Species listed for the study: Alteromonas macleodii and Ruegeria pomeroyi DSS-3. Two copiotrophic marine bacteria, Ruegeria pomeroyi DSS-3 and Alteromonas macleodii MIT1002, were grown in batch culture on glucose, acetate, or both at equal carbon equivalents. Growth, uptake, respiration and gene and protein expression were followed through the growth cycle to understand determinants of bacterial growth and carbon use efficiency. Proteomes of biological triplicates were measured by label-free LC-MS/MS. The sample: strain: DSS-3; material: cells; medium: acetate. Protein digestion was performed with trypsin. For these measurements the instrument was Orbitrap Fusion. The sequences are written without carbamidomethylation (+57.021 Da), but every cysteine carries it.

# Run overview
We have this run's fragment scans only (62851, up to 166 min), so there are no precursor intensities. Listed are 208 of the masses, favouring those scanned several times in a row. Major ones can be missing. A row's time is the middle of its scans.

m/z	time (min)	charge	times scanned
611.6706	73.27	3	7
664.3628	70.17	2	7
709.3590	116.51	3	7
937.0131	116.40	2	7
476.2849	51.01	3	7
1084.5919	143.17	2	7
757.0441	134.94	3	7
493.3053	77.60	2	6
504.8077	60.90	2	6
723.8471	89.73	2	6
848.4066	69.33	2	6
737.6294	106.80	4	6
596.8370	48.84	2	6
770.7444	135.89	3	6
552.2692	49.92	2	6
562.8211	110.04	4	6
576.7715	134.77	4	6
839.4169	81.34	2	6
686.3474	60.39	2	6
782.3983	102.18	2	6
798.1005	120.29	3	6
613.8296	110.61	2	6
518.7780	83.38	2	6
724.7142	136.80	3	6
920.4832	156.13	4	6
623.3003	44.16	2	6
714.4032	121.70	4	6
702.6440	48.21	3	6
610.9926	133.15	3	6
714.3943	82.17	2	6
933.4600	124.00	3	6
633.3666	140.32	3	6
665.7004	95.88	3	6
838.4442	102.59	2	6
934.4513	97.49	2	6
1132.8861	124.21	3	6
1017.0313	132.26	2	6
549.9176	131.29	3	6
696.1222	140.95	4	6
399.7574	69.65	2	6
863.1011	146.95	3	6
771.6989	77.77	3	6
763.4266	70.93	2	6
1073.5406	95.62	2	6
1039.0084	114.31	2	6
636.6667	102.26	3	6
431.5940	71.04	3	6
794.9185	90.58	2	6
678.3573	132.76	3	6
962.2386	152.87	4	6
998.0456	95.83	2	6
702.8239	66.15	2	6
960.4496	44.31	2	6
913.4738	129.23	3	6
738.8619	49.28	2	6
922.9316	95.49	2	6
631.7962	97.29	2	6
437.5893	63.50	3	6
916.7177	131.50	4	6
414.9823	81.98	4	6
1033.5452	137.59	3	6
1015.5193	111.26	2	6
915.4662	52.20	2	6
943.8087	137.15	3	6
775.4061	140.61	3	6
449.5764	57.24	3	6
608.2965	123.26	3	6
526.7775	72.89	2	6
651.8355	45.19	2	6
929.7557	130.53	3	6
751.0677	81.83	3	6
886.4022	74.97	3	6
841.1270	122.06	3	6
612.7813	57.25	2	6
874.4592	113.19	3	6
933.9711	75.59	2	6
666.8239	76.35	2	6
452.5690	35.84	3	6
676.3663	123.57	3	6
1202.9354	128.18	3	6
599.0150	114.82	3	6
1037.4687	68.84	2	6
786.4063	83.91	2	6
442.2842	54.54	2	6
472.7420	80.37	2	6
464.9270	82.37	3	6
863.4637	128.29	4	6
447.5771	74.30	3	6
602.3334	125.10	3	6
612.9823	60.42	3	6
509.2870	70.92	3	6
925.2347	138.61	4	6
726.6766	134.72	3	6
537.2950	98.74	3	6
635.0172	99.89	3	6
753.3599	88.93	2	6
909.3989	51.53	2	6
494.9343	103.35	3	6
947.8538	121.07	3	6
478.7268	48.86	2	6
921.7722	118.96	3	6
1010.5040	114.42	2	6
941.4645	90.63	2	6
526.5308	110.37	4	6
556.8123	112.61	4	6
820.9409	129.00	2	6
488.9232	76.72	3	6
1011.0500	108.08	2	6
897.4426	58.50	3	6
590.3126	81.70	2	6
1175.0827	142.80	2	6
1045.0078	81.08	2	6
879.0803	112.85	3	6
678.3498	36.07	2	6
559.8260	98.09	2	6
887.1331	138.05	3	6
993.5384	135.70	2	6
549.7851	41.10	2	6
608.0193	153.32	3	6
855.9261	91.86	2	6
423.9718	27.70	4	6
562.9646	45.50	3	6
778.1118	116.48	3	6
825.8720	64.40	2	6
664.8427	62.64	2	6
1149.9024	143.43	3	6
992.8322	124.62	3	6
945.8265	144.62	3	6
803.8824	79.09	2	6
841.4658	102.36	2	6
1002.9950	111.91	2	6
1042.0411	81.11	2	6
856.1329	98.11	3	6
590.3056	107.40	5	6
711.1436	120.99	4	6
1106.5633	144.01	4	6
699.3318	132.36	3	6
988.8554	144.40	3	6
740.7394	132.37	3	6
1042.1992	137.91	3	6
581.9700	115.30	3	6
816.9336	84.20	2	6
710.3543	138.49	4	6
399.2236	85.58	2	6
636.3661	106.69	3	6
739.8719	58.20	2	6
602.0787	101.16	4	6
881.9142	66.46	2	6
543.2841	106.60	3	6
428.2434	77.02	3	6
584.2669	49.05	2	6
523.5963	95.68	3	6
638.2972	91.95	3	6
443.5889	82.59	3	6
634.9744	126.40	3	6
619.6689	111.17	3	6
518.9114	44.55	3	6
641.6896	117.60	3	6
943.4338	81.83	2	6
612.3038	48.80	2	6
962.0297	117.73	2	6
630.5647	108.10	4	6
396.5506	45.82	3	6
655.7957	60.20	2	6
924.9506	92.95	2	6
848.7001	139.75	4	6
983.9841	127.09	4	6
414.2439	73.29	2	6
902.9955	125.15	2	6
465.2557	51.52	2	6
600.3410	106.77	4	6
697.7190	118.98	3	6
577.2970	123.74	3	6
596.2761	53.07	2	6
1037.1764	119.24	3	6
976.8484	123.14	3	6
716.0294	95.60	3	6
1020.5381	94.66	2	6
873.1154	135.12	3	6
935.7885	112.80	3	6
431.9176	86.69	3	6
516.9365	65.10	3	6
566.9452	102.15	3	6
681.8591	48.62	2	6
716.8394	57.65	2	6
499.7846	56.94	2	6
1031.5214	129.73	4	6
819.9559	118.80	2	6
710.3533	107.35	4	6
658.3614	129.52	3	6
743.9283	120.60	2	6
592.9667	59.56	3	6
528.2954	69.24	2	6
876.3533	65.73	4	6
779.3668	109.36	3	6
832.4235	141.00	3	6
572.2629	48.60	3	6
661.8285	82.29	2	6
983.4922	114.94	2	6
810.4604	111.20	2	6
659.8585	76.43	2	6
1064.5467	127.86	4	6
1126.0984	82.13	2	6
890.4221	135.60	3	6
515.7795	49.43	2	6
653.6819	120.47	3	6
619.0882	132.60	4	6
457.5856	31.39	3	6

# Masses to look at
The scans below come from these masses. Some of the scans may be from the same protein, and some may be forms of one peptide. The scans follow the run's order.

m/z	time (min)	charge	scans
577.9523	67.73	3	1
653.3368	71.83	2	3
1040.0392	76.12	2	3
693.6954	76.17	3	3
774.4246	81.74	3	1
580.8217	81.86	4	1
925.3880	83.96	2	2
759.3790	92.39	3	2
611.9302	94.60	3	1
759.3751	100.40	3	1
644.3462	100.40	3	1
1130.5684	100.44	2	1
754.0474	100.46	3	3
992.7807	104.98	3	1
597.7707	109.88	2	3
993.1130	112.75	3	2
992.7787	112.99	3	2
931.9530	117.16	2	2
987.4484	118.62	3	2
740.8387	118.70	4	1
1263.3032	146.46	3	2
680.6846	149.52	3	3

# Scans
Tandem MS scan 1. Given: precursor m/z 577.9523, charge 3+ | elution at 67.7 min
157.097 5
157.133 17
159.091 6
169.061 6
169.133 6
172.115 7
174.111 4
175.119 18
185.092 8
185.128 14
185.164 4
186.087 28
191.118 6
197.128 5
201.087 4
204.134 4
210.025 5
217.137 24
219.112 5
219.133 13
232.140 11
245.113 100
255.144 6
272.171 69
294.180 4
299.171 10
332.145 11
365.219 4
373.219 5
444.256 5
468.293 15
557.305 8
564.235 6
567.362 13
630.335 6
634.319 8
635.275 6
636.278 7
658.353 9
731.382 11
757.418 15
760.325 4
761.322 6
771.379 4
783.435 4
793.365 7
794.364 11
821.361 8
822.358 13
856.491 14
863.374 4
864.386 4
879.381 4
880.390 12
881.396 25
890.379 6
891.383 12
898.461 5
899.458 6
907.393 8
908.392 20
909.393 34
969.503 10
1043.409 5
Best hit: KSAFGDLNQHGPDAFK
How sure: 90%
Source protein: methylmalonate-semialdehyde dehydrogenase (CoA acylating) (mmsA, Q5LRC6)
Labelled peaks: 294.180 y2, 365.219 y3, 634.319 y6, 771.379 y7, 793.365 b15++
Probable second peptide in the scan: ALADTDVPVPR (2+), giving 175.119 y1, 185.128 b2, 272.171 y2, 468.293 y4, 567.362 y5, 783.435 y7, 898.461 y8, 969.503 y9

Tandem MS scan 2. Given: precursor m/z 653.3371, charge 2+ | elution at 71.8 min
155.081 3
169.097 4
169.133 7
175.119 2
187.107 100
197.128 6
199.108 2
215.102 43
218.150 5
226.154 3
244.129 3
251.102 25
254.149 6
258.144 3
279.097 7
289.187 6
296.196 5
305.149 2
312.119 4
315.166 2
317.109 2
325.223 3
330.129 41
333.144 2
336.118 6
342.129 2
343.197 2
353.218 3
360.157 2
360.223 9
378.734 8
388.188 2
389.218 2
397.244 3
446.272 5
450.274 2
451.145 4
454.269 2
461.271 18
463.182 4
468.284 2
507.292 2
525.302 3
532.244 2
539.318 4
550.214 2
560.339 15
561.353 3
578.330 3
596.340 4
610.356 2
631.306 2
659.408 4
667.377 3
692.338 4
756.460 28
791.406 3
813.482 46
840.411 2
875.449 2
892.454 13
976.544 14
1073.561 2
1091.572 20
Best hit: DVDYGPVVTAAAK
How sure: 99%
Source protein: methylmalonate-semialdehyde dehydrogenase (CoA acylating) (mmsA, Q5LRC6)
Labelled peaks: 155.081 internal GP, 169.133 internal PV-CO, 187.107 a2, 197.128 internal PV, 215.102 b2, 218.150 y2, 244.129 internal TAA, 251.102 internal DY-CO, 254.149 internal GPV, 279.097 internal DY, 289.187 y3, 296.196 internal PVV, 312.119 b3-H2O, 315.166 internal TAAA, 330.129 b3, 336.118 internal DYG, 343.197 y4-NH3, 353.218 internal GPVV, 360.223 y4, 378.734 y8++, 397.244 internal PVVT, 461.271 y5, 468.284 internal PVVTA, 539.318 internal PVVTAA, 550.214 b5, 560.339 y6, 659.408 y7, 756.460 y8, 813.482 y9, 976.544 y10, 1073.561 y11-H2O, 1091.572 y11

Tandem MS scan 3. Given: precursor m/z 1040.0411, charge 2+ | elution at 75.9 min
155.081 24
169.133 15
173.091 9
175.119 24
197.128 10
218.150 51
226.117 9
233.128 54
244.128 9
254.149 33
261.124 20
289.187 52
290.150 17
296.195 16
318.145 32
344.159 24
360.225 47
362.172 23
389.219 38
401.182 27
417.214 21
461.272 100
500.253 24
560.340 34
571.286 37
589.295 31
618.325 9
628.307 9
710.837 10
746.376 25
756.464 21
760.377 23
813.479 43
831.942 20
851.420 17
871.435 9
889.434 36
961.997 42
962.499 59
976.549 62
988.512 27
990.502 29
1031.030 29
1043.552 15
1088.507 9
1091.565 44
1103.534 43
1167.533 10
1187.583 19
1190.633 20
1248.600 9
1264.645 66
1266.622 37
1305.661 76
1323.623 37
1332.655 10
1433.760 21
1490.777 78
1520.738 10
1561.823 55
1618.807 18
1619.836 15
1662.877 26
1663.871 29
Against scan 2, the neutral mass is about 773.41 Da heavier. Shared peaks include scan 2's y3, y4, y5, y6, y8, y9, y10 and y11. Moved by the same mass: scan 2's b2 to 988.512 (b10 here), b3 to 1103.534 (b11 here), b5 to 1323.623 (b13 here).
Best hit: VGPYTAGKDVDYGPVVTAAAK
How sure: 99%
Source protein: methylmalonate-semialdehyde dehydrogenase (CoA acylating) (mmsA, Q5LRC6)
Labelled peaks: 155.081 internal GP, 169.133 internal PV-CO, 173.091 internal TA, 197.128 internal PV, 218.150 y2, 233.128 internal PY-CO, 244.128 internal KD, 254.149 b3, 261.124 internal PY, 289.187 y3, 296.195 internal PVV, 318.145 internal GPY, 344.159 internal PYT-H2O, 360.225 y4, 362.172 internal PYT, 389.219 a4, 417.214 b4, 461.272 y5, 500.253 b5-H2O, 560.340 y6, 571.286 b6-H2O, 589.295 b6, 618.325 internal PYTAGK, 628.307 b7-H2O, 710.837 b14++, 756.464 y8, 760.377 b15++, 813.479 y9, 831.942 y17++, 851.420 b17-H2O++, 871.435 b9-H2O, 889.434 b9, 961.997 y19++, 962.499 y19++ isotope, 976.549 y10, 988.512 b10, 990.502 y20++, 1031.030 precursor-H2O++, 1091.565 y11, 1103.534 b11, 1190.633 y12, 1248.600 b12-H2O, 1266.622 b12, 1305.661 y13, 1323.623 b13, 1433.760 y14, 1490.777 y15, 1561.823 y16, 1618.807 b16, 1662.877 y17, 1663.871 y17 isotope

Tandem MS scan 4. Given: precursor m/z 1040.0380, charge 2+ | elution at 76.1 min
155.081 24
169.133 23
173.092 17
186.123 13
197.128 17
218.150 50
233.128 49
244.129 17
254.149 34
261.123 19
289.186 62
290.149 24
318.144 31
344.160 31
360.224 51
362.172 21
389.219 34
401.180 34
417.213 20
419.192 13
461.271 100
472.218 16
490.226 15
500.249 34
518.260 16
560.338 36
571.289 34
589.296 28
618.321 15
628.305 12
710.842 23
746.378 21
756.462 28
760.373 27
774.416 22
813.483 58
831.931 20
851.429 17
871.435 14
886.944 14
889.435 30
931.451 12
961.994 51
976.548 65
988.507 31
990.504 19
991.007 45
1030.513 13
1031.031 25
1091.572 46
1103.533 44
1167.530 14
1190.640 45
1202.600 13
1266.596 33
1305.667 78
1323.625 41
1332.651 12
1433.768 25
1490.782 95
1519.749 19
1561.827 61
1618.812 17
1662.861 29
The same precursor as scan 3 and at about the same time. Recurring here: scan 3's y13, y14, y15, y16, y17, y17++, y19++ and y20++.
Best hit: VGPYTAGKDVDYGPVVTAAAK
How sure: 99%
Source protein: methylmalonate-semialdehyde dehydrogenase (CoA acylating) (mmsA, Q5LRC6)
Labelled peaks: 155.081 internal GP, 169.133 internal PV-CO, 173.092 internal TA, 186.123 internal GK, 197.128 internal PV, 218.150 y2, 233.128 internal PY-CO, 244.129 internal KD, 254.149 b3, 261.123 internal PY, 289.186 y3, 318.144 internal GPY, 344.160 internal PYT-H2O, 360.224 y4, 362.172 internal PYT, 389.219 a4, 417.213 b4, 419.192 internal GPYT, 461.271 y5, 490.226 internal PYTAG, 500.249 b5-H2O, 518.260 b5, 560.338 y6, 571.289 b6-H2O, 589.296 b6, 618.321 internal PYTAGK, 628.305 b7-H2O, 710.842 b14++, 756.462 y8, 760.373 b15++, 774.416 b8, 813.483 y9, 831.931 y17++, 851.429 b17-H2O++, 871.435 b9-H2O, 886.944 b18-H2O++, 889.435 b9, 961.994 y19++, 976.548 y10, 988.507 b10, 990.504 y20++, 991.007 y20++ isotope, 1031.031 precursor-H2O++, 1091.572 y11, 1103.533 b11, 1190.640 y12, 1266.596 b12, 1305.667 y13, 1323.625 b13, 1433.768 y14, 1490.782 y15, 1519.749 b15, 1561.827 y16, 1618.812 b16, 1662.861 y17

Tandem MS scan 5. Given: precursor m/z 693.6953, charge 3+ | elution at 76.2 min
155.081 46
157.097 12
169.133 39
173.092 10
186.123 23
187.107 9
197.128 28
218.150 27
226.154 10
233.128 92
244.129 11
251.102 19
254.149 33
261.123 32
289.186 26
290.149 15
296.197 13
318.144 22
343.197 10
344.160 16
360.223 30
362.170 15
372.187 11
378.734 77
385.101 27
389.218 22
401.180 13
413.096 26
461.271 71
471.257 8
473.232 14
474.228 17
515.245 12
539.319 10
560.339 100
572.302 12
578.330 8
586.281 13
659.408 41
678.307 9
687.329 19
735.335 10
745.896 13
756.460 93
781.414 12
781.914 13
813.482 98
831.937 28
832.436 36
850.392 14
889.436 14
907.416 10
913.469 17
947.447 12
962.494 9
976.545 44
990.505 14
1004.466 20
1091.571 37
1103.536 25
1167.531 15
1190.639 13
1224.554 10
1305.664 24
Same neutral mass as scan 4, in a different charge state and at about the same time. Recurring here: scan 4's y8, y9, y10, y11, y12, y13, y17++ and y20++.
Best hit: VGPYTAGKDVDYGPVVTAAAK
How sure: 99%
Source protein: methylmalonate-semialdehyde dehydrogenase (CoA acylating) (mmsA, Q5LRC6)
Labelled peaks: 155.081 internal GP, 157.097 b2, 169.133 internal PV-CO, 173.092 internal TA, 186.123 internal GK, 197.128 internal PV, 218.150 y2, 226.154 a3, 233.128 internal PY-CO, 244.129 internal KD, 254.149 b3, 261.123 internal PY, 289.186 y3, 296.197 internal PVV, 318.144 internal GPY, 343.197 y4-NH3, 344.160 internal PYT-H2O, 360.223 y4, 362.170 internal PYT, 372.187 internal AGKD, 378.734 y8++, 461.271 y5, 539.319 internal PVVTAA, 560.339 y6, 659.408 y7, 745.896 y15++, 756.460 y8, 781.414 y16++, 781.914 y16++ isotope, 813.482 y9, 831.937 y17++, 832.436 y17++ isotope, 889.436 b9, 913.469 y18++, 976.545 y10, 990.505 y20++, 1091.571 y11, 1103.536 b11, 1190.639 y12, 1305.664 y13

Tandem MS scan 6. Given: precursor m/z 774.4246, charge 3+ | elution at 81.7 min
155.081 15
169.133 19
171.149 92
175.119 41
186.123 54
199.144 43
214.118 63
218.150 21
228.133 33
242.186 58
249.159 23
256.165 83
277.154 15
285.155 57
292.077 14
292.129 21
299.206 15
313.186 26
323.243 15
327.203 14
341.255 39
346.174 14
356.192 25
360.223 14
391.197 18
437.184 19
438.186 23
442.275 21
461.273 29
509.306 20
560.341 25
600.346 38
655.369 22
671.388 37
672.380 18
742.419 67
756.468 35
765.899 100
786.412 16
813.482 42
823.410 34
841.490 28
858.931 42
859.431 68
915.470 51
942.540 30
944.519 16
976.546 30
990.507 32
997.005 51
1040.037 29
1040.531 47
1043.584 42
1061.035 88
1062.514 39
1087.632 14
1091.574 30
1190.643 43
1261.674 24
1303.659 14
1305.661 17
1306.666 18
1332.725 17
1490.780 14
Best hit: LKVGPYTAGKDVDYGPVVTAAAK selected as M+1
How sure: 99%
Source protein: methylmalonate-semialdehyde dehydrogenase (CoA acylating) (mmsA, Q5LRC6)
Labelled peaks: 214.118 internal AAA, 218.150 y2, 242.186 b2, 323.243 b3-H2O, 341.255 b3, 360.223 y4, 461.273 y5, 560.341 y6, 742.419 b7-NH3, 756.468 y8, 813.482 y9, 976.546 y10, 990.507 y20++, 1040.037 y21++, 1040.531 y21++ isotope, 1091.574 y11, 1190.643 y12, 1305.661 y13, 1306.666 y13 isotope, 1490.780 y15

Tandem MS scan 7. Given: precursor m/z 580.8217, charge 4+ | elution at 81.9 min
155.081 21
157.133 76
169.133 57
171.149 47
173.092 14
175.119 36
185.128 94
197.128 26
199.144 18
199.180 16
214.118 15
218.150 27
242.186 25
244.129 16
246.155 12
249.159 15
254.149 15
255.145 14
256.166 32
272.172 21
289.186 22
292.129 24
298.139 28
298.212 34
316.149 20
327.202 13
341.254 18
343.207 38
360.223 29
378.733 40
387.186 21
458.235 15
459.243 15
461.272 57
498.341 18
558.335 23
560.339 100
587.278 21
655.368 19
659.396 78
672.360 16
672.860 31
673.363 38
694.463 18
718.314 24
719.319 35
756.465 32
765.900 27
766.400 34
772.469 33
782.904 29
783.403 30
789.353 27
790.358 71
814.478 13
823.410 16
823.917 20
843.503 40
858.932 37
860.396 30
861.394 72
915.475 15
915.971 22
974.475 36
Against scan 3, this peptide measures about 241.19 Da heavier. Shared peaks include that scan's y2, y3, y4, y5, y6 and y8.
Best hit: LKVGPYTAGKDVDYGPVVTAAAK
How sure: 90%
Source protein: methylmalonate-semialdehyde dehydrogenase (CoA acylating) (mmsA, Q5LRC6)
Labelled peaks: 214.118 internal AAA, 218.150 y2, 242.186 b2, 244.129 internal TAA, 254.149 internal VGP, 289.186 y3, 341.254 b3, 360.223 y4, 378.733 y8++, 461.272 y5, 560.339 y6, 672.860 b13++, 673.363 b13++ isotope, 756.465 y8, 782.904 b15++, 783.403 b15++ isotope
Probable second peptide in the scan: DSIAITGNVLR (2+), giving 175.119 y1, 316.149 b3, 387.186 b4, 558.335 y5, 772.469 y7, 843.503 y8

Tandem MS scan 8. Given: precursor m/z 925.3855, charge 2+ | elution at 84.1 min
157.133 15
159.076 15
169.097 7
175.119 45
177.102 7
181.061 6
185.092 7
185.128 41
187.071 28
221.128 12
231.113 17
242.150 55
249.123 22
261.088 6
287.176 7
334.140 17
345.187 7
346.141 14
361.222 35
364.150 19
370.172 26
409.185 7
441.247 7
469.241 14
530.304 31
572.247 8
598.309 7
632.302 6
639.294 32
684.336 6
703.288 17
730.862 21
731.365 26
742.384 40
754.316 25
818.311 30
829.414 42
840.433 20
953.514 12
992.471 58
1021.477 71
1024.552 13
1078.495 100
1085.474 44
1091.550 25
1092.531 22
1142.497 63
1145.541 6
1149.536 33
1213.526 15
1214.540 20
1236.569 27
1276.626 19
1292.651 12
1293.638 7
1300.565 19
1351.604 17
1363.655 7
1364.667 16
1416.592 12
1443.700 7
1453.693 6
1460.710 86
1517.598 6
Best hit: GEFTDSAGPGIDMYSM[Oxidation]R
How sure: 98%
Source protein: methylmalonate-semialdehyde dehydrogenase (CoA acylating) (mmsA, Q5LRC6)
Labelled peaks: 159.076 a2, 175.119 y1, 187.071 b2, 334.140 b3, 345.187 y3-CH4SO, 346.141 internal FTD-H2O, 364.150 internal FTD, 409.185 y3, 572.247 y4, 639.294 y5-CH4SO, 703.288 y5, 754.316 y6-CH4SO, 818.311 y6, 1021.477 y9-CH4SO, 1078.495 y10-CH4SO, 1085.474 y9, 1142.497 y10, 1149.536 y11-CH4SO, 1213.526 y11, 1236.569 y12-CH4SO, 1300.565 y12
Probable second peptide in the scan: IAGFPSGQVYSPDQVQR (2+), giving 185.128 b2, 242.150 b3, 530.304 y4, 742.384 y6, 829.414 y7, 992.471 y8, 1091.550 y9, 1276.626 y11, 1363.655 y12, 1460.710 y13

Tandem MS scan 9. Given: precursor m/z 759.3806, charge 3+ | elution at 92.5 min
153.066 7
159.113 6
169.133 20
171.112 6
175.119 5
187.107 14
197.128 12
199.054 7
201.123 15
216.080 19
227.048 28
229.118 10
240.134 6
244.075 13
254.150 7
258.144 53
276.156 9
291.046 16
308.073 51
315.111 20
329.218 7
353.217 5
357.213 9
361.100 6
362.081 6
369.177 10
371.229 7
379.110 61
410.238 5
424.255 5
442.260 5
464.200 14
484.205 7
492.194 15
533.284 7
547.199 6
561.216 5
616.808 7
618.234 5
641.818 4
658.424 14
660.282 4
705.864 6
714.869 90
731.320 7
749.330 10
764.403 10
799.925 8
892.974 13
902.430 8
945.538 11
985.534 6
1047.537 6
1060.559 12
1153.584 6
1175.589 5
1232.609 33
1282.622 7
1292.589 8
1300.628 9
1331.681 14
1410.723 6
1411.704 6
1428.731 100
Best hit: CM[Oxidation]AISVAVPVGDDTADRLIEK
How sure: 99%
Source protein: methylmalonate-semialdehyde dehydrogenase (CoA acylating) (mmsA, Q5LRC6)
Labelled peaks: 159.113 internal SV-CO, 169.133 internal VP-CO, 171.112 internal VA, 187.107 internal SV, 197.128 internal VP, 201.123 internal IS, 244.075 b2-CH4SO, 254.150 internal PVG, 258.144 y2-H2O, 276.156 y2, 308.073 b2, 315.111 b3-CH4SO, 353.217 internal VPVG, 357.213 internal SVAV, 361.100 b3-H2O, 369.177 internal PVGD, 371.229 y3-H2O, 379.110 b3, 464.200 a4, 484.205 internal PVGDD, 492.194 b4, 561.216 b5-H2O, 616.808 y11++, 658.424 y5, 660.282 b6-H2O, 705.864 y13-H2O++, 714.869 y13++, 731.320 b7-H2O, 749.330 b7, 764.403 y14++, 799.925 y15++, 892.974 y17++, 945.538 y8, 1060.559 y9, 1175.589 y10, 1232.609 y11, 1331.681 y12, 1410.723 y13-H2O, 1411.704 y13-NH3, 1428.731 y13

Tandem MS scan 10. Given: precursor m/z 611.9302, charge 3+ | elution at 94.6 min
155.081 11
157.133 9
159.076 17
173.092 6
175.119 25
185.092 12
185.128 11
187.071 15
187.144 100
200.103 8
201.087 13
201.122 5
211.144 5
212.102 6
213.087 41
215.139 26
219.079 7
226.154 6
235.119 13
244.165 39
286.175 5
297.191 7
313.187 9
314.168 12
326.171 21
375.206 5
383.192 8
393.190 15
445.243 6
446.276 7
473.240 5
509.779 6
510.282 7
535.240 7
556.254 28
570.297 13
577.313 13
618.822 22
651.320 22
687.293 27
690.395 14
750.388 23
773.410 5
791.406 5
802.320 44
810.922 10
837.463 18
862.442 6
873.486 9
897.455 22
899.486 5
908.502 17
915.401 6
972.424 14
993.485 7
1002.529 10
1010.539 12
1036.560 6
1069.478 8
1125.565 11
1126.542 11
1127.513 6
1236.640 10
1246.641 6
Relative to scan 8, this peptide measures about 15.99 Da lighter. Shared peaks include that scan's b2 and y1. Shifted by that mass: that scan's y3 to 393.190, y4 to 556.254, y5 to 687.293, y6 to 802.320, y9 to 1069.478.
Best hit: GEFTDSAGPGIDMYSMR
How sure: 99%
Source protein: methylmalonate-semialdehyde dehydrogenase (CoA acylating) (mmsA, Q5LRC6)
Labelled peaks: 159.076 a2, 175.119 y1, 187.071 b2, 212.102 internal GPG, 383.192 internal PGID, 393.190 y3, 535.240 y9++, 556.254 y4, 687.293 y5, 802.320 y6, 915.401 y7, 972.424 y8, 1069.478 y9
Probable second peptide in the scan: IAQAFIMTGIR (2+), giving 185.128 b2, 313.187 b3, 577.313 y5, 690.395 y6, 837.463 y7, 908.502 y8, 1036.560 y9

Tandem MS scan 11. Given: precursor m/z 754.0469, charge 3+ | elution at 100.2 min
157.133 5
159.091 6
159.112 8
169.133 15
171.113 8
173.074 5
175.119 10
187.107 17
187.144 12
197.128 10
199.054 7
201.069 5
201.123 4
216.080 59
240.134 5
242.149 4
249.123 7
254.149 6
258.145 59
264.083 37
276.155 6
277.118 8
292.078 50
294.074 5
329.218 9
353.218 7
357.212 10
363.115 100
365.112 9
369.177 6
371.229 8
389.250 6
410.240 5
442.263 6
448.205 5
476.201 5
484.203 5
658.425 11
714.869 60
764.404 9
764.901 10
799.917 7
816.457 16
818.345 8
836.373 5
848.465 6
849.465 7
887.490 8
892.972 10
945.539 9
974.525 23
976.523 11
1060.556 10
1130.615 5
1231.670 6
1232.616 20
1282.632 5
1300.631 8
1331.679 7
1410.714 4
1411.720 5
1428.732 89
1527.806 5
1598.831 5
Compared with scan 9, this peptide measures about 16.00 Da lighter. Shared peaks include scan 9's y9, y11, y12, y13, y13++, y14++, y15++ and y17++. Moved by the same mass: scan 9's b2 to 292.078, b3 to 363.115, b4 to 476.201.
Best hit: CMAISVAVPVGDDTADRLIEK
How sure: 99%
Source protein: methylmalonate-semialdehyde dehydrogenase (CoA acylating) (mmsA, Q5LRC6)
Labelled peaks: 159.112 internal SV-CO, 169.133 internal VP-CO, 171.113 internal VA, 187.107 internal SV, 197.128 internal VP, 201.123 internal IS, 254.149 internal PVG, 258.145 y2-H2O, 264.083 a2, 276.155 y2, 292.078 b2, 353.218 internal VPVG, 357.212 internal SVAV, 363.115 b3, 369.177 internal PVGD, 371.229 y3-H2O, 448.205 a4, 476.201 b4, 484.203 internal PVGDD, 658.425 y5, 714.869 y13++, 764.404 y14++, 764.901 y14++ isotope, 799.917 y15++, 849.465 y16++, 892.972 y17++, 945.539 y8, 976.523 y19-NH3++, 1060.556 y9, 1232.616 y11, 1331.679 y12, 1410.714 y13-H2O, 1411.720 y13-NH3, 1428.732 y13, 1527.806 y14, 1598.831 y15

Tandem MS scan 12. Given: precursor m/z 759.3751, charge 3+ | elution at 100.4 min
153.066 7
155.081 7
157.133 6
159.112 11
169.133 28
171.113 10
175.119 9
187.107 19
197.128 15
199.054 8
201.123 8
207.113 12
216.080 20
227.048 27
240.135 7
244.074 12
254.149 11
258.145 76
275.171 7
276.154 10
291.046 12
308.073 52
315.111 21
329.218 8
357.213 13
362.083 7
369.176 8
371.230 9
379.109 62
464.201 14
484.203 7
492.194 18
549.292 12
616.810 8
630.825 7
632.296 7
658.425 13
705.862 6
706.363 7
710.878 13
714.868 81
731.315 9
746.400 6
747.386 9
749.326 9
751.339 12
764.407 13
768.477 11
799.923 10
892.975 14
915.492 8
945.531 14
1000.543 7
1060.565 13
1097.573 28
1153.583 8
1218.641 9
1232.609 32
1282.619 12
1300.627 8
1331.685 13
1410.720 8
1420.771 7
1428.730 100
The same precursor as scan 9, but 8 min later. The peaks in common include that scan's y11, y11++, y12, y13, y13++, y14++, y15++ and y17++.
Best hit: CM[Oxidation]AISVAVPVGDDTADRLIEK
How sure: 90%
Source protein: methylmalonate-semialdehyde dehydrogenase (CoA acylating) (mmsA, Q5LRC6)
Labelled peaks: 159.112 internal SV-CO, 169.133 internal VP-CO, 171.113 internal VA, 187.107 internal SV, 197.128 internal VP, 201.123 internal IS, 244.074 b2-CH4SO, 254.149 internal PVG, 258.145 y2-H2O, 276.154 y2, 308.073 b2, 315.111 b3-CH4SO, 357.213 internal SVAV, 369.176 internal PVGD, 371.230 y3-H2O, 379.109 b3, 464.201 a4, 484.203 internal PVGDD, 492.194 b4, 616.810 y11++, 658.425 y5, 705.862 y13-H2O++, 706.363 y13-NH3++, 714.868 y13++, 731.315 b7-H2O, 749.326 b7, 764.407 y14++, 799.923 y15++, 892.975 y17++, 945.531 y8, 1060.565 y9, 1232.609 y11, 1331.685 y12, 1410.720 y13-H2O, 1428.730 y13

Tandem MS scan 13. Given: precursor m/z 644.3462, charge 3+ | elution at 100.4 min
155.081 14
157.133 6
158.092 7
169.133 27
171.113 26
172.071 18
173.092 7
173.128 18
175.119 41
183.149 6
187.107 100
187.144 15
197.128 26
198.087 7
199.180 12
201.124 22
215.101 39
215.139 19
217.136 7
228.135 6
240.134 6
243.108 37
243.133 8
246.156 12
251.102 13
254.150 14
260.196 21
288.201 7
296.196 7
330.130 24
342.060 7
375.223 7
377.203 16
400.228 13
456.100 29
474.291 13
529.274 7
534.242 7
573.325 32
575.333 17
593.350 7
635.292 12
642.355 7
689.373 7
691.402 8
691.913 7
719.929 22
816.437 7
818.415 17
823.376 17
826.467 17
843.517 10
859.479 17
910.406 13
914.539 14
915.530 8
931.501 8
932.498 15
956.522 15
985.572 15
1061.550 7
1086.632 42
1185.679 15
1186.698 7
Relative to scan 2, this peptide measures about 625.36 Da heavier. Recurring here: that scan's b2 and b3. Shifted by that mass: that scan's y2 to 843.517 (y7 here), y3 to 914.539 (y8 here), y4 to 985.572 (y9 here), y5 to 1086.632 (y10 here), y6 to 1185.679 (y11 here).
Best hit: DVDYGPVVTAAAKENILR
How sure: 99%
Source protein: methylmalonate-semialdehyde dehydrogenase (CoA acylating) (mmsA, Q5LRC6)
Labelled peaks: 158.092 y1-NH3, 175.119 y1, 187.107 a2, 215.101 b2, 254.150 internal GPV, 288.201 y2, 296.196 internal PVV, 330.130 b3, 593.350 y11++, 691.402 y13++, 719.929 y14++, 826.467 y7-NH3, 843.517 y7, 914.539 y8, 985.572 y9, 1086.632 y10, 1185.679 y11

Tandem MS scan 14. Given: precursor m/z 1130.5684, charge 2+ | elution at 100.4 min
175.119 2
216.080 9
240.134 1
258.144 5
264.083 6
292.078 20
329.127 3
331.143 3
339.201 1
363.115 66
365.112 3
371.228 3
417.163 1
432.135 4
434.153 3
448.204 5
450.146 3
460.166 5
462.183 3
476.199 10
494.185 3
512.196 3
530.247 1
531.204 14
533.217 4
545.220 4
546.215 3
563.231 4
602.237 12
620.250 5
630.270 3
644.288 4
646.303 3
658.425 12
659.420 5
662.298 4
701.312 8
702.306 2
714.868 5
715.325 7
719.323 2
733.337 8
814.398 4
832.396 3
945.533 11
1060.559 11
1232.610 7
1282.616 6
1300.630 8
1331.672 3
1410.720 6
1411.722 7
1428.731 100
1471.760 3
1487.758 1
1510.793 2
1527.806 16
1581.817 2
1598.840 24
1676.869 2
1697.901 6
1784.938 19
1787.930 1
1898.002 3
Same neutral mass as scan 11, at another charge and at about the same time. The peaks in common include that scan's y8, y9, y11, y12, y13, y13++, y14 and y15.
Best hit: CMAISVAVPVGDDTADRLIEK
How sure: 99%
Source protein: methylmalonate-semialdehyde dehydrogenase (CoA acylating) (mmsA, Q5LRC6)
Labelled peaks: 258.144 y2-H2O, 264.083 a2, 292.078 b2, 363.115 b3, 371.228 y3-H2O, 448.204 a4, 476.199 b4, 545.220 b5-H2O, 563.231 b5, 644.288 b6-H2O, 658.425 y5, 662.298 b6, 714.868 y13++, 715.325 b7-H2O, 733.337 b7, 814.398 b8-H2O, 832.396 b8, 945.533 y8, 1060.559 y9, 1232.610 y11, 1331.672 y12, 1410.720 y13-H2O, 1411.722 y13-H2O isotope, 1428.731 y13, 1527.806 y14, 1581.817 y15-NH3, 1598.840 y15, 1697.901 y16, 1784.938 y17, 1898.002 y18

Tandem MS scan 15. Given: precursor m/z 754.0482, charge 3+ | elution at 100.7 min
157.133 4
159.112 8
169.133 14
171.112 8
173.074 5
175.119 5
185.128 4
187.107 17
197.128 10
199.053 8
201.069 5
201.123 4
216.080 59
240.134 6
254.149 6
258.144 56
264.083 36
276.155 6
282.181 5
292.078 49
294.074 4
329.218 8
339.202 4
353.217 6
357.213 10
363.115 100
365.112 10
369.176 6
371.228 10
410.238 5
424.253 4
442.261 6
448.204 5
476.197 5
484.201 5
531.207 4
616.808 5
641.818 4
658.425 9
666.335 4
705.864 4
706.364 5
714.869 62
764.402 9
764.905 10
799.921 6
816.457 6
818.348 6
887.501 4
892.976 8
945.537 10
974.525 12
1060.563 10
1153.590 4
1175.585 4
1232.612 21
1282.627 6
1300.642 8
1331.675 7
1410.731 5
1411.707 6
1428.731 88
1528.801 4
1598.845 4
Same neutral mass as scan 14, in a different charge state and at about the same time. The peaks in common include scan 14's y5, y8, y9, y11, y12, y13, y13++ and y15.
Best hit: CMAISVAVPVGDDTADRLIEK
How sure: 99%
Source protein: methylmalonate-semialdehyde dehydrogenase (CoA acylating) (mmsA, Q5LRC6)
Labelled peaks: 157.133 internal AI-CO, 159.112 internal SV-CO, 169.133 internal VP-CO, 171.112 internal VA, 185.128 internal AI, 187.107 internal SV, 197.128 internal VP, 201.123 internal IS, 254.149 internal PVG, 258.144 y2-H2O, 264.083 a2, 276.155 y2, 292.078 b2, 353.217 internal VPVG, 357.213 internal SVAV, 363.115 b3, 369.176 internal PVGD, 371.228 y3-H2O, 448.204 a4, 476.197 b4, 484.201 internal PVGDD, 616.808 y11++, 658.425 y5, 666.335 y12++, 705.864 y13-H2O++, 706.364 y13-NH3++, 714.869 y13++, 764.402 y14++, 764.905 y14++ isotope, 799.921 y15++, 892.976 y17++, 945.537 y8, 1060.563 y9, 1175.585 y10, 1232.612 y11, 1331.675 y12, 1410.731 y13-H2O, 1411.707 y13-NH3, 1428.731 y13, 1598.845 y15

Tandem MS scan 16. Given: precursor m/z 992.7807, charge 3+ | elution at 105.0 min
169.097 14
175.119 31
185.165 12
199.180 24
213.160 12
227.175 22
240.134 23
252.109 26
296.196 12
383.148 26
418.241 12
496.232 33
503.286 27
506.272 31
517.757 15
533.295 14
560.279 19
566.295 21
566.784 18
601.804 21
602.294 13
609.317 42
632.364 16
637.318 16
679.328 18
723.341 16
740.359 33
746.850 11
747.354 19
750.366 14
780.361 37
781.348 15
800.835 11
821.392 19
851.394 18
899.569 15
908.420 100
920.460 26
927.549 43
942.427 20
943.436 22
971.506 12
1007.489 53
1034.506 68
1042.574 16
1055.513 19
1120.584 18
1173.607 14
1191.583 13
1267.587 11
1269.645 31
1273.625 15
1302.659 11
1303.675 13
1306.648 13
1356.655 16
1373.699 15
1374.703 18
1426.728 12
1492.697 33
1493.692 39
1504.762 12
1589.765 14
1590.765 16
Best hit: NHMIIMPDADM[Oxidation]DQAADALVGAGYGAAGER
How sure: 95%
Source protein: methylmalonate-semialdehyde dehydrogenase (CoA acylating) (mmsA, Q5LRC6)
Labelled peaks: 175.119 y1, 252.109 b2, 383.148 b3, 496.232 b4, 560.279 y6, 609.317 b5, 723.341 y7, 740.359 b6, 780.361 y8, 851.394 y9, 908.420 y10, 1007.489 y11, 1173.607 y13-H2O, 1306.648 y14
Probable second peptide in the scan: IVTENGVTIIGYTDFPSR (2+), giving 213.160 b2, 506.272 y4, 942.427 y8, 1055.513 y9, 1269.645 y11

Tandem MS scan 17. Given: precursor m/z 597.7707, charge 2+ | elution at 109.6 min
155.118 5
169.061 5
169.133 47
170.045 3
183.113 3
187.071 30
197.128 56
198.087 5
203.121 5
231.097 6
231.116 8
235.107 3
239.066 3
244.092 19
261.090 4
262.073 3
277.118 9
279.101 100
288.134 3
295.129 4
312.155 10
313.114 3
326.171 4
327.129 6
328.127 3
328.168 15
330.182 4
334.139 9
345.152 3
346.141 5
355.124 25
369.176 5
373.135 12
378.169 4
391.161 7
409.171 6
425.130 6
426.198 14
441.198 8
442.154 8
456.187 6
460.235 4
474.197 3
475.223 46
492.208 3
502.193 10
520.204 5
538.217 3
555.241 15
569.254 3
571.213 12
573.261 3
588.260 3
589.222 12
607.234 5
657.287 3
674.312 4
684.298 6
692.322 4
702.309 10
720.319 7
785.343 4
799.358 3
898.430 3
Best hit: EGGEFSIPVME
How sure: 99%
Source protein: methylmalonate-semialdehyde dehydrogenase (CoA acylating) (mmsA, Q5LRC6)
Labelled peaks: 169.061 b2-H2O, 169.133 internal PV-CO, 187.071 b2, 197.128 internal PV, 203.121 internal VM-CO, 231.116 internal VM, 235.107 internal FS, 244.092 b3, 261.090 y2-H2O, 277.118 internal EF, 279.101 y2, 328.168 internal PVM, 334.139 internal GEF, 355.124 b4-H2O, 373.135 b4, 378.169 y3, 391.161 internal GGEF, 475.223 y4, 492.208 a5, 502.193 b5-H2O, 520.204 b5, 589.222 b6-H2O, 607.234 b6, 692.322 a7, 702.309 b7-H2O, 720.319 b7, 799.358 b8-H2O, 898.430 b9-H2O

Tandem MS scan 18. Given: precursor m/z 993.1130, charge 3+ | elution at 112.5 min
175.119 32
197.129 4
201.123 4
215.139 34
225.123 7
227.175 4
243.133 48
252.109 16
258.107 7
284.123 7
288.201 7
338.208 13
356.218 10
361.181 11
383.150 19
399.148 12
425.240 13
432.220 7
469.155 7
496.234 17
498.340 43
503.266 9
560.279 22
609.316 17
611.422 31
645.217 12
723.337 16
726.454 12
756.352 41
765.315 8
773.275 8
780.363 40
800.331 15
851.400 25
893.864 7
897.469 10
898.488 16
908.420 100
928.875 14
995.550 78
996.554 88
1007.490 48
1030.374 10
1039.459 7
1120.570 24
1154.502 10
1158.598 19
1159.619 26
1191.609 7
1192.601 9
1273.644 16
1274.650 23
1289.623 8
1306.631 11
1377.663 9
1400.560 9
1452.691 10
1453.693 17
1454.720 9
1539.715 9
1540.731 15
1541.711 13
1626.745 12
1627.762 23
Best hit: NHMIIM[Oxidation]PDADMDQAADALVGAGYGAAGER selected as M+1
How sure: 99%
Source protein: methylmalonate-semialdehyde dehydrogenase (CoA acylating) (mmsA, Q5LRC6)
Labelled peaks: 175.119 y1, 227.175 internal II, 252.109 b2, 258.107 internal AAD, 284.123 internal PDA, 361.181 y3, 383.150 b3, 399.148 internal PDAD, 432.220 y4, 496.234 b4, 560.279 y6, 609.316 b5, 645.217 internal PDADMD, 723.337 y7, 756.352 b6, 780.363 y8, 800.331 b14++, 851.400 y9, 908.420 y10, 928.875 b17++, 1007.490 y11, 1039.459 b9, 1120.570 y12, 1154.502 b10, 1191.609 y13, 1289.623 y14-NH3, 1306.631 y14, 1377.663 y15, 1400.560 b12

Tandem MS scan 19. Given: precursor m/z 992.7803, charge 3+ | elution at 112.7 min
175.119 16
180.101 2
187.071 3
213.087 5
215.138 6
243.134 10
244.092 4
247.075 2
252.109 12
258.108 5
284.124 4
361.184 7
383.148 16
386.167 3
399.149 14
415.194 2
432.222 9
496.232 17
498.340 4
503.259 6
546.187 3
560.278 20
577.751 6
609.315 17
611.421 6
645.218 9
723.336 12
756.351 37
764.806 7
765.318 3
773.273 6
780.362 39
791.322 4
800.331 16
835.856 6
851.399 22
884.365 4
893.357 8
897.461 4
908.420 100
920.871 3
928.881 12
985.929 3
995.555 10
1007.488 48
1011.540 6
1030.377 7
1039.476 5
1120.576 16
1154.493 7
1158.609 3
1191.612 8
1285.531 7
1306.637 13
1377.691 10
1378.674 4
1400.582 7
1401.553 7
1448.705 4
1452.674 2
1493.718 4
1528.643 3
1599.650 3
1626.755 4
The same precursor as scan 16, but 8 min later. A modification may sit on another residue here, which would move the fragments between the two sites. The peaks in common include scan 16's y1, y6, y7, y8, y9, y10, y11 and y14.
Best hit: NHMIIM[Oxidation]PDADMDQAADALVGAGYGAAGER
How sure: 99%
Source protein: methylmalonate-semialdehyde dehydrogenase (CoA acylating) (mmsA, Q5LRC6)
Labelled peaks: 175.119 y1, 187.071 internal DA, 213.087 internal PD, 244.092 internal DQ, 247.075 internal DM, 252.109 b2, 258.108 internal AAD, 284.124 internal PDA, 361.184 y3, 383.148 b3, 386.167 internal DQAA, 399.149 internal PDAD, 415.194 y4-NH3, 432.222 y4, 496.232 b4, 503.259 y5, 560.278 y6, 577.751 b10++, 609.315 b5, 645.218 internal PDADMD, 723.336 y7, 756.351 b6, 764.806 b13++, 780.362 y8, 791.322 b14-H2O++, 800.331 b14++, 835.856 b15++, 851.399 y9, 884.365 b16-H2O++, 893.357 b16++, 908.420 y10, 928.881 b17++, 1007.488 y11, 1039.476 b9, 1120.576 y12, 1154.493 b10, 1191.612 y13, 1285.531 b11, 1306.637 y14, 1448.705 y16, 1599.650 b14

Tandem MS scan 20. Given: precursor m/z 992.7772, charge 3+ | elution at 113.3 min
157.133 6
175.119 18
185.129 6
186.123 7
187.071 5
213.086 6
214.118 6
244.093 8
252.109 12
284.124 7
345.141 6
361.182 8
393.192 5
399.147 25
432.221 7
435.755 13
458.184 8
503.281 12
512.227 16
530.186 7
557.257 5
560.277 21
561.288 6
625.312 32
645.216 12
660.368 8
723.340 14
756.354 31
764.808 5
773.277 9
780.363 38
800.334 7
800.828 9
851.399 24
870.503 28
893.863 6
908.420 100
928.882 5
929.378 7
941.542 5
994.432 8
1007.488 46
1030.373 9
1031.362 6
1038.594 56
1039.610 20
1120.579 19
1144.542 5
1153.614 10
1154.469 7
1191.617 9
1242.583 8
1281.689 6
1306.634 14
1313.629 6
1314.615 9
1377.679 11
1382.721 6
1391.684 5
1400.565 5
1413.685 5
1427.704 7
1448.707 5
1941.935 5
Same precursor as scan 19. A modification may sit on another residue here, which would move the fragments between the two sites. Shared peaks include scan 19's y8, y9, y10, y11, y12, y13, y14 and y16.
Best hit: NHM[Oxidation]IIMPDADMDQAADALVGAGYGAAGER
How sure: 99%
Source protein: methylmalonate-semialdehyde dehydrogenase (CoA acylating) (mmsA, Q5LRC6)
Labelled peaks: 157.133 internal AL-CO, 175.119 y1, 185.129 internal AL, 187.071 internal DA, 213.086 internal PD, 244.093 internal DQ, 252.109 b2, 284.124 internal PDA, 361.182 y3, 399.147 b3, 432.221 y4, 512.227 b4, 560.277 y6, 625.312 b5, 645.216 internal PDADMD, 723.340 y7, 756.354 b6, 764.808 b13++, 780.363 y8, 800.334 b14++, 851.399 y9, 908.420 y10, 928.882 b17++, 929.378 b17++ isotope, 1007.488 y11, 1120.579 y12, 1191.617 y13, 1306.634 y14, 1377.679 y15, 1400.565 b12, 1448.707 y16

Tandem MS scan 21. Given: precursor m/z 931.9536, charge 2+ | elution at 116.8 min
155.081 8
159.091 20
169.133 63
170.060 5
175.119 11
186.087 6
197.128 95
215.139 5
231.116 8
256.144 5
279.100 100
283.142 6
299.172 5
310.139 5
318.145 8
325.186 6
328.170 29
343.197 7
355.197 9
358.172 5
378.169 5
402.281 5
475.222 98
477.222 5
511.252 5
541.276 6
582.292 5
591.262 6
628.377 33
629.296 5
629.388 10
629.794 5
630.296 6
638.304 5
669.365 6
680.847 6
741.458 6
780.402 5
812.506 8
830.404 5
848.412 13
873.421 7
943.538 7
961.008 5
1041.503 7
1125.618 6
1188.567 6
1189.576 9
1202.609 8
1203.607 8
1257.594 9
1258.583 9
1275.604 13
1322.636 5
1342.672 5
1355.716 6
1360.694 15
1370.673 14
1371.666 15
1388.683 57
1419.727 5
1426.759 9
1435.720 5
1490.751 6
Relative to scan 17, the neutral mass is about 668.37 Da heavier. The peaks in common include that scan's y2, y3 and y4. Moved by the same mass: that scan's b4 to 1041.503 (b10 here), b5 to 1188.567 (b11 here), b6 to 1275.604 (b12 here), b7 to 1388.683 (b13 here).
Best hit: WPSGIKEGGEFSIPVME
How sure: 99%
Source protein: methylmalonate-semialdehyde dehydrogenase (CoA acylating) (mmsA, Q5LRC6)
Labelled peaks: 159.091 imm W, 169.133 internal PV-CO, 197.128 internal PV, 231.116 internal VM, 256.144 a2, 279.100 y2, 328.170 internal PVM, 355.197 internal PSGI, 378.169 y3, 475.222 y4, 541.276 b5, 629.296 b12-H2O++, 629.794 b12-NH3++, 630.296 b12-NH3++ isotope, 638.304 b12++, 669.365 b6, 780.402 b7-H2O, 830.404 y16-NH3++, 1041.503 b10, 1188.567 b11, 1189.576 b11 isotope, 1257.594 b12-H2O, 1258.583 b12-NH3, 1275.604 b12, 1322.636 y12, 1360.694 a13, 1370.673 b13-H2O, 1371.666 b13-NH3, 1388.683 b13, 1435.720 y13
Probable second peptide in the scan: AGITANAICPGYIATEM[Oxidation]VMAIPEKVR (3+), giving 175.119 y1, 343.197 b4, 402.281 y3, 628.377 y5, 741.458 y6, 943.538 y8, 1419.727 y12

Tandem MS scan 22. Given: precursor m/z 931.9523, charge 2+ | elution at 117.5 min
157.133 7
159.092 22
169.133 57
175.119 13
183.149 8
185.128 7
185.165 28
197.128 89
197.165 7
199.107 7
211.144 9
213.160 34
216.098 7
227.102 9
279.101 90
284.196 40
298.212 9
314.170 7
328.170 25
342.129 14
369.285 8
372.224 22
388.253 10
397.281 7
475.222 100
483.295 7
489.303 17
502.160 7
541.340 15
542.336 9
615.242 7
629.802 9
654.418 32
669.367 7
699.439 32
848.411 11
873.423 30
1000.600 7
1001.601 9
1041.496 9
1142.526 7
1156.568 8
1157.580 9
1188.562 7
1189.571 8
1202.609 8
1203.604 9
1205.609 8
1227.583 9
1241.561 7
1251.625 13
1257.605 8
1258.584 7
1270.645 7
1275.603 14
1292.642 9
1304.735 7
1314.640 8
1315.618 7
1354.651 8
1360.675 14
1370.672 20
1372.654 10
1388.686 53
Same precursor as scan 21. Recurring here: scan 21's b6, b10, b11, b12, b13, y2 and y4.
Best hit: WPSGIKEGGEFSIPVME
How sure: 90%
Source protein: methylmalonate-semialdehyde dehydrogenase (CoA acylating) (mmsA, Q5LRC6)
Labelled peaks: 159.092 imm W, 279.101 y2, 328.170 internal PVM, 475.222 y4, 483.295 internal PSGIK, 629.802 b12-NH3++, 669.367 b6, 1041.496 b10, 1188.562 b11, 1189.571 b11 isotope, 1257.605 b12-H2O, 1258.584 b12-NH3, 1275.603 b12, 1370.672 b13-H2O, 1388.686 b13

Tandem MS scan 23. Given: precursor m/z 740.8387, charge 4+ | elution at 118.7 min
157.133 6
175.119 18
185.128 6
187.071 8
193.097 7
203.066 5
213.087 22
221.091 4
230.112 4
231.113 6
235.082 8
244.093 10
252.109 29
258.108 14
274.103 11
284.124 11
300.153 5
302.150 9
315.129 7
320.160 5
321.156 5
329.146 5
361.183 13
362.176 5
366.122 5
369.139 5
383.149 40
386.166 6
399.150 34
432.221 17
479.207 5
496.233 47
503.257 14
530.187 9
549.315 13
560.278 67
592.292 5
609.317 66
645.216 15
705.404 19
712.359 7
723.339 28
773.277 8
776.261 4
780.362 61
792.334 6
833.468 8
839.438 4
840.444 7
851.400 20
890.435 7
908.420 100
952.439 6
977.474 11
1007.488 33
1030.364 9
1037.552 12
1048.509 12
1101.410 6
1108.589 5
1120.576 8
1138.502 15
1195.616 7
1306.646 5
Relative to scan 20, the neutral mass is about 15.98 Da lighter. Shared peaks include that scan's y6, y7, y8, y9, y10, y11, y12 and y14. Shifted by that mass, divided by the ion's charge: that scan's b4 to 496.233, b5 to 609.317, b14++ to 792.334.
Best hit: NHMIIMPDADMDQAADALVGAGYGAAGER
How sure: 99%
Source protein: methylmalonate-semialdehyde dehydrogenase (CoA acylating) (mmsA, Q5LRC6)
Labelled peaks: 157.133 internal AL-CO, 175.119 y1, 185.128 internal AL, 187.071 internal DA, 193.097 internal GY-CO, 213.087 internal PD, 221.091 internal GY, 235.082 b2-NH3, 244.093 internal DQ, 252.109 b2, 258.108 internal AAD, 284.124 internal PDA, 300.153 internal DAL, 315.129 internal DQA, 329.146 internal AADA, 361.183 y3, 362.176 y7++, 366.122 b3-NH3, 383.149 b3, 386.166 internal DQAA, 399.150 internal PDAD, 432.221 y4, 479.207 b4-NH3, 496.233 b4, 503.257 y5, 530.187 internal PDADM, 560.278 y6, 592.292 b5-NH3, 609.317 b5, 645.216 internal PDADMD, 723.339 y7, 780.362 y8, 792.334 b14++, 851.400 y9, 908.420 y10, 952.439 b8, 1007.488 y11, 1120.576 y12, 1138.502 b10, 1306.646 y14

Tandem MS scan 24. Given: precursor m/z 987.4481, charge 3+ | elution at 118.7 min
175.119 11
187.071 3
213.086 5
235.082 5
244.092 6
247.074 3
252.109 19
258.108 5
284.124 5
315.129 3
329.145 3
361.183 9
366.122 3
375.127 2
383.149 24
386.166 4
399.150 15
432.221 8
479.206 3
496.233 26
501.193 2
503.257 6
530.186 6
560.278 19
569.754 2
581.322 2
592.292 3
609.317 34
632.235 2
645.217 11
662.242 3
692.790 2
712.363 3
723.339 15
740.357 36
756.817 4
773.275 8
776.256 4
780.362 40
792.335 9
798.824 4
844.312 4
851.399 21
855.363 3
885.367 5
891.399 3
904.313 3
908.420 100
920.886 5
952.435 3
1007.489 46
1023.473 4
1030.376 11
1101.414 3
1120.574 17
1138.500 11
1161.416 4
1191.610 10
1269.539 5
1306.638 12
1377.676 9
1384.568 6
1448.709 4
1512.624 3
Same neutral mass as scan 23, in a different charge state and at about the same time. Recurring here: that scan's y6, y7, y8, y9, y10, y11, y12 and y14.
Best hit: NHMIIMPDADMDQAADALVGAGYGAAGER
How sure: 99%
Source protein: methylmalonate-semialdehyde dehydrogenase (CoA acylating) (mmsA, Q5LRC6)
Labelled peaks: 175.119 y1, 187.071 internal DA, 213.086 internal PD, 235.082 b2-NH3, 244.092 internal DQ, 247.074 internal DM, 252.109 b2, 258.108 internal AAD, 284.124 internal PDA, 315.129 internal DQA, 329.145 internal AADA, 361.183 y3, 366.122 b3-NH3, 383.149 b3, 386.166 internal DQAA, 399.150 internal PDAD, 432.221 y4, 479.206 b4-NH3, 496.233 b4, 503.257 y5, 560.278 y6, 569.754 b10++, 581.322 a5, 592.292 b5-NH3, 609.317 b5, 645.217 internal PDADMD, 692.790 b12++, 712.363 a6, 723.339 y7, 740.357 b6, 756.817 b13++, 780.362 y8, 792.335 b14++, 851.399 y9, 885.367 b16++, 891.399 y10-NH3, 908.420 y10, 920.886 b17++, 952.435 b8, 1007.489 y11, 1023.473 b9, 1120.574 y12, 1138.500 b10, 1191.610 y13, 1269.539 b11, 1306.638 y14, 1377.676 y15, 1384.568 b12, 1448.709 y16, 1512.624 b13

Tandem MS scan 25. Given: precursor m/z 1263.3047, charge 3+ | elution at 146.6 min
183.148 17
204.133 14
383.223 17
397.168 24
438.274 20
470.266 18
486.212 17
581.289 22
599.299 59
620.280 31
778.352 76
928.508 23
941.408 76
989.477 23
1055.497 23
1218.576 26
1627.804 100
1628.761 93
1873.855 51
Best hit: EAVDAILYNPVIQSVGFVGSTPIAEYIYGTGCAQGK
How sure: 60%
Source protein: methylmalonate-semialdehyde dehydrogenase (CoA acylating) (mmsA, Q5LRC6), if the peptide is right
Labelled peaks: 204.133 y2, 397.168 b4-H2O, 486.212 b5, 581.289 b6-H2O, 599.299 b6, 620.280 y6, 778.352 y8, 941.408 y9, 989.477 b9, 1627.804 y15

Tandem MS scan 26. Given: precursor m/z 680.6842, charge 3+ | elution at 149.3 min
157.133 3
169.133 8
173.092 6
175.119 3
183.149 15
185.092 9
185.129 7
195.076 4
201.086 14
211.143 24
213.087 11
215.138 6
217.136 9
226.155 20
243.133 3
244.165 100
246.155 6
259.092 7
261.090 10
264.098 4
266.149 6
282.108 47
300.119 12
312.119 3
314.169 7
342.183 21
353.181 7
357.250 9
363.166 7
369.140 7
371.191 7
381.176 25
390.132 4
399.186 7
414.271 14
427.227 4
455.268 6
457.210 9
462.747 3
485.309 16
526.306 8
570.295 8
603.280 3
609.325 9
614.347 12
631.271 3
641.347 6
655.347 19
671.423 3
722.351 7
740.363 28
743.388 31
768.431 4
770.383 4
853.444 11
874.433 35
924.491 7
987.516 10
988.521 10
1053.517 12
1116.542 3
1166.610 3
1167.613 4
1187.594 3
Best hit: DPSVPLMLAELMEEAGLPK
How sure: 99%
Source protein: methylmalonate-semialdehyde dehydrogenase (CoA acylating) (mmsA, Q5LRC6)
Labelled peaks: 157.133 internal LA-CO, 173.092 internal AE-CO, 183.149 internal PL-CO, 185.092 a2, 185.129 internal LA, 195.076 b2-H2O, 201.086 internal AE, 211.143 internal PL, 213.087 b2, 215.138 internal EL-CO, 226.155 y2-H2O, 243.133 internal EL, 244.165 y2, 259.092 internal EE, 261.090 internal ME, 282.108 b3-H2O, 300.119 b3, 314.169 internal LAE, 342.183 internal PLM, 357.250 y3, 371.191 a4, 381.176 b4-H2O, 390.132 internal MEE, 399.186 b4, 414.271 y4, 455.268 internal PLML, 485.309 y5, 526.306 internal PLMLA, 609.325 b6, 614.347 y6, 655.347 internal PLMLAE, 722.351 b7-H2O, 740.363 b7, 743.388 y7, 853.444 b8, 874.433 y8, 924.491 b9, 987.516 y9, 988.521 y9 isotope, 1053.517 b10, 1166.610 b11, 1167.613 b11 isotope, 1187.594 y11

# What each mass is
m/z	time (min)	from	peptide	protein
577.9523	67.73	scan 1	KSAFGDLNQHGPDAFK	mmsA
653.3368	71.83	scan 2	DVDYGPVVTAAAK	mmsA
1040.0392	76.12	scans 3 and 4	VGPYTAGKDVDYGPVVTAAAK	mmsA
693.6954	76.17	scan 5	VGPYTAGKDVDYGPVVTAAAK	mmsA
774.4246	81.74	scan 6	LKVGPYTAGKDVDYGPVVTAAAK selected as M+1	mmsA
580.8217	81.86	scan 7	LKVGPYTAGKDVDYGPVVTAAAK	mmsA
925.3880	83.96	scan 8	GEFTDSAGPGIDMYSM[Oxidation]R	mmsA
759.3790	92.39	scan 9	CM[Oxidation]AISVAVPVGDDTADRLIEK	mmsA
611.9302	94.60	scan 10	GEFTDSAGPGIDMYSMR	mmsA
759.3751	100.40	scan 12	CM[Oxidation]AISVAVPVGDDTADRLIEK	mmsA
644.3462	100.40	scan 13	DVDYGPVVTAAAKENILR	mmsA
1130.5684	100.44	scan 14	CMAISVAVPVGDDTADRLIEK	mmsA
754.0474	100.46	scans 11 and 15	CMAISVAVPVGDDTADRLIEK	mmsA
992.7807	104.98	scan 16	NHMIIMPDADM[Oxidation]DQAADALVGAGYGAAGER	mmsA
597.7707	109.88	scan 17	EGGEFSIPVME	mmsA
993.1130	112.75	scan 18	NHMIIM[Oxidation]PDADMDQAADALVGAGYGAAGER selected as M+1	mmsA
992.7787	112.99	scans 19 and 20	NHMIIM[Oxidation]PDADMDQAADALVGAGYGAAGER	mmsA
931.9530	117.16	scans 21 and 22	WPSGIKEGGEFSIPVME	mmsA
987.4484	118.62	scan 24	NHMIIMPDADMDQAADALVGAGYGAAGER	mmsA
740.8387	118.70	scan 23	NHMIIMPDADMDQAADALVGAGYGAAGER	mmsA
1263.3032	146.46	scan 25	EAVDAILYNPVIQSVGFVGSTPIAEYIYGTGCAQGK (uncertain)	mmsA, if the peptide is right
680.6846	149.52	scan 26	DPSVPLMLAELMEEAGLPK	mmsA

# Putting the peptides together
- Scans 1, 2, 3, 4, 5, 6, 7, 8, 9, 10, 11, 12, 13, 14, 15, 16, 17, 18, 19, 20, 21, 22, 23, 24 and 26: 11 peptides of methylmalonate-semialdehyde dehydrogenase (CoA acylating) (mmsA, Q5LRC6). These scans cover residues 121-137, 178-196, 252-301, 309-336, 456-471 and 483-499 of its 499 residues. Scan 25 may belong here too.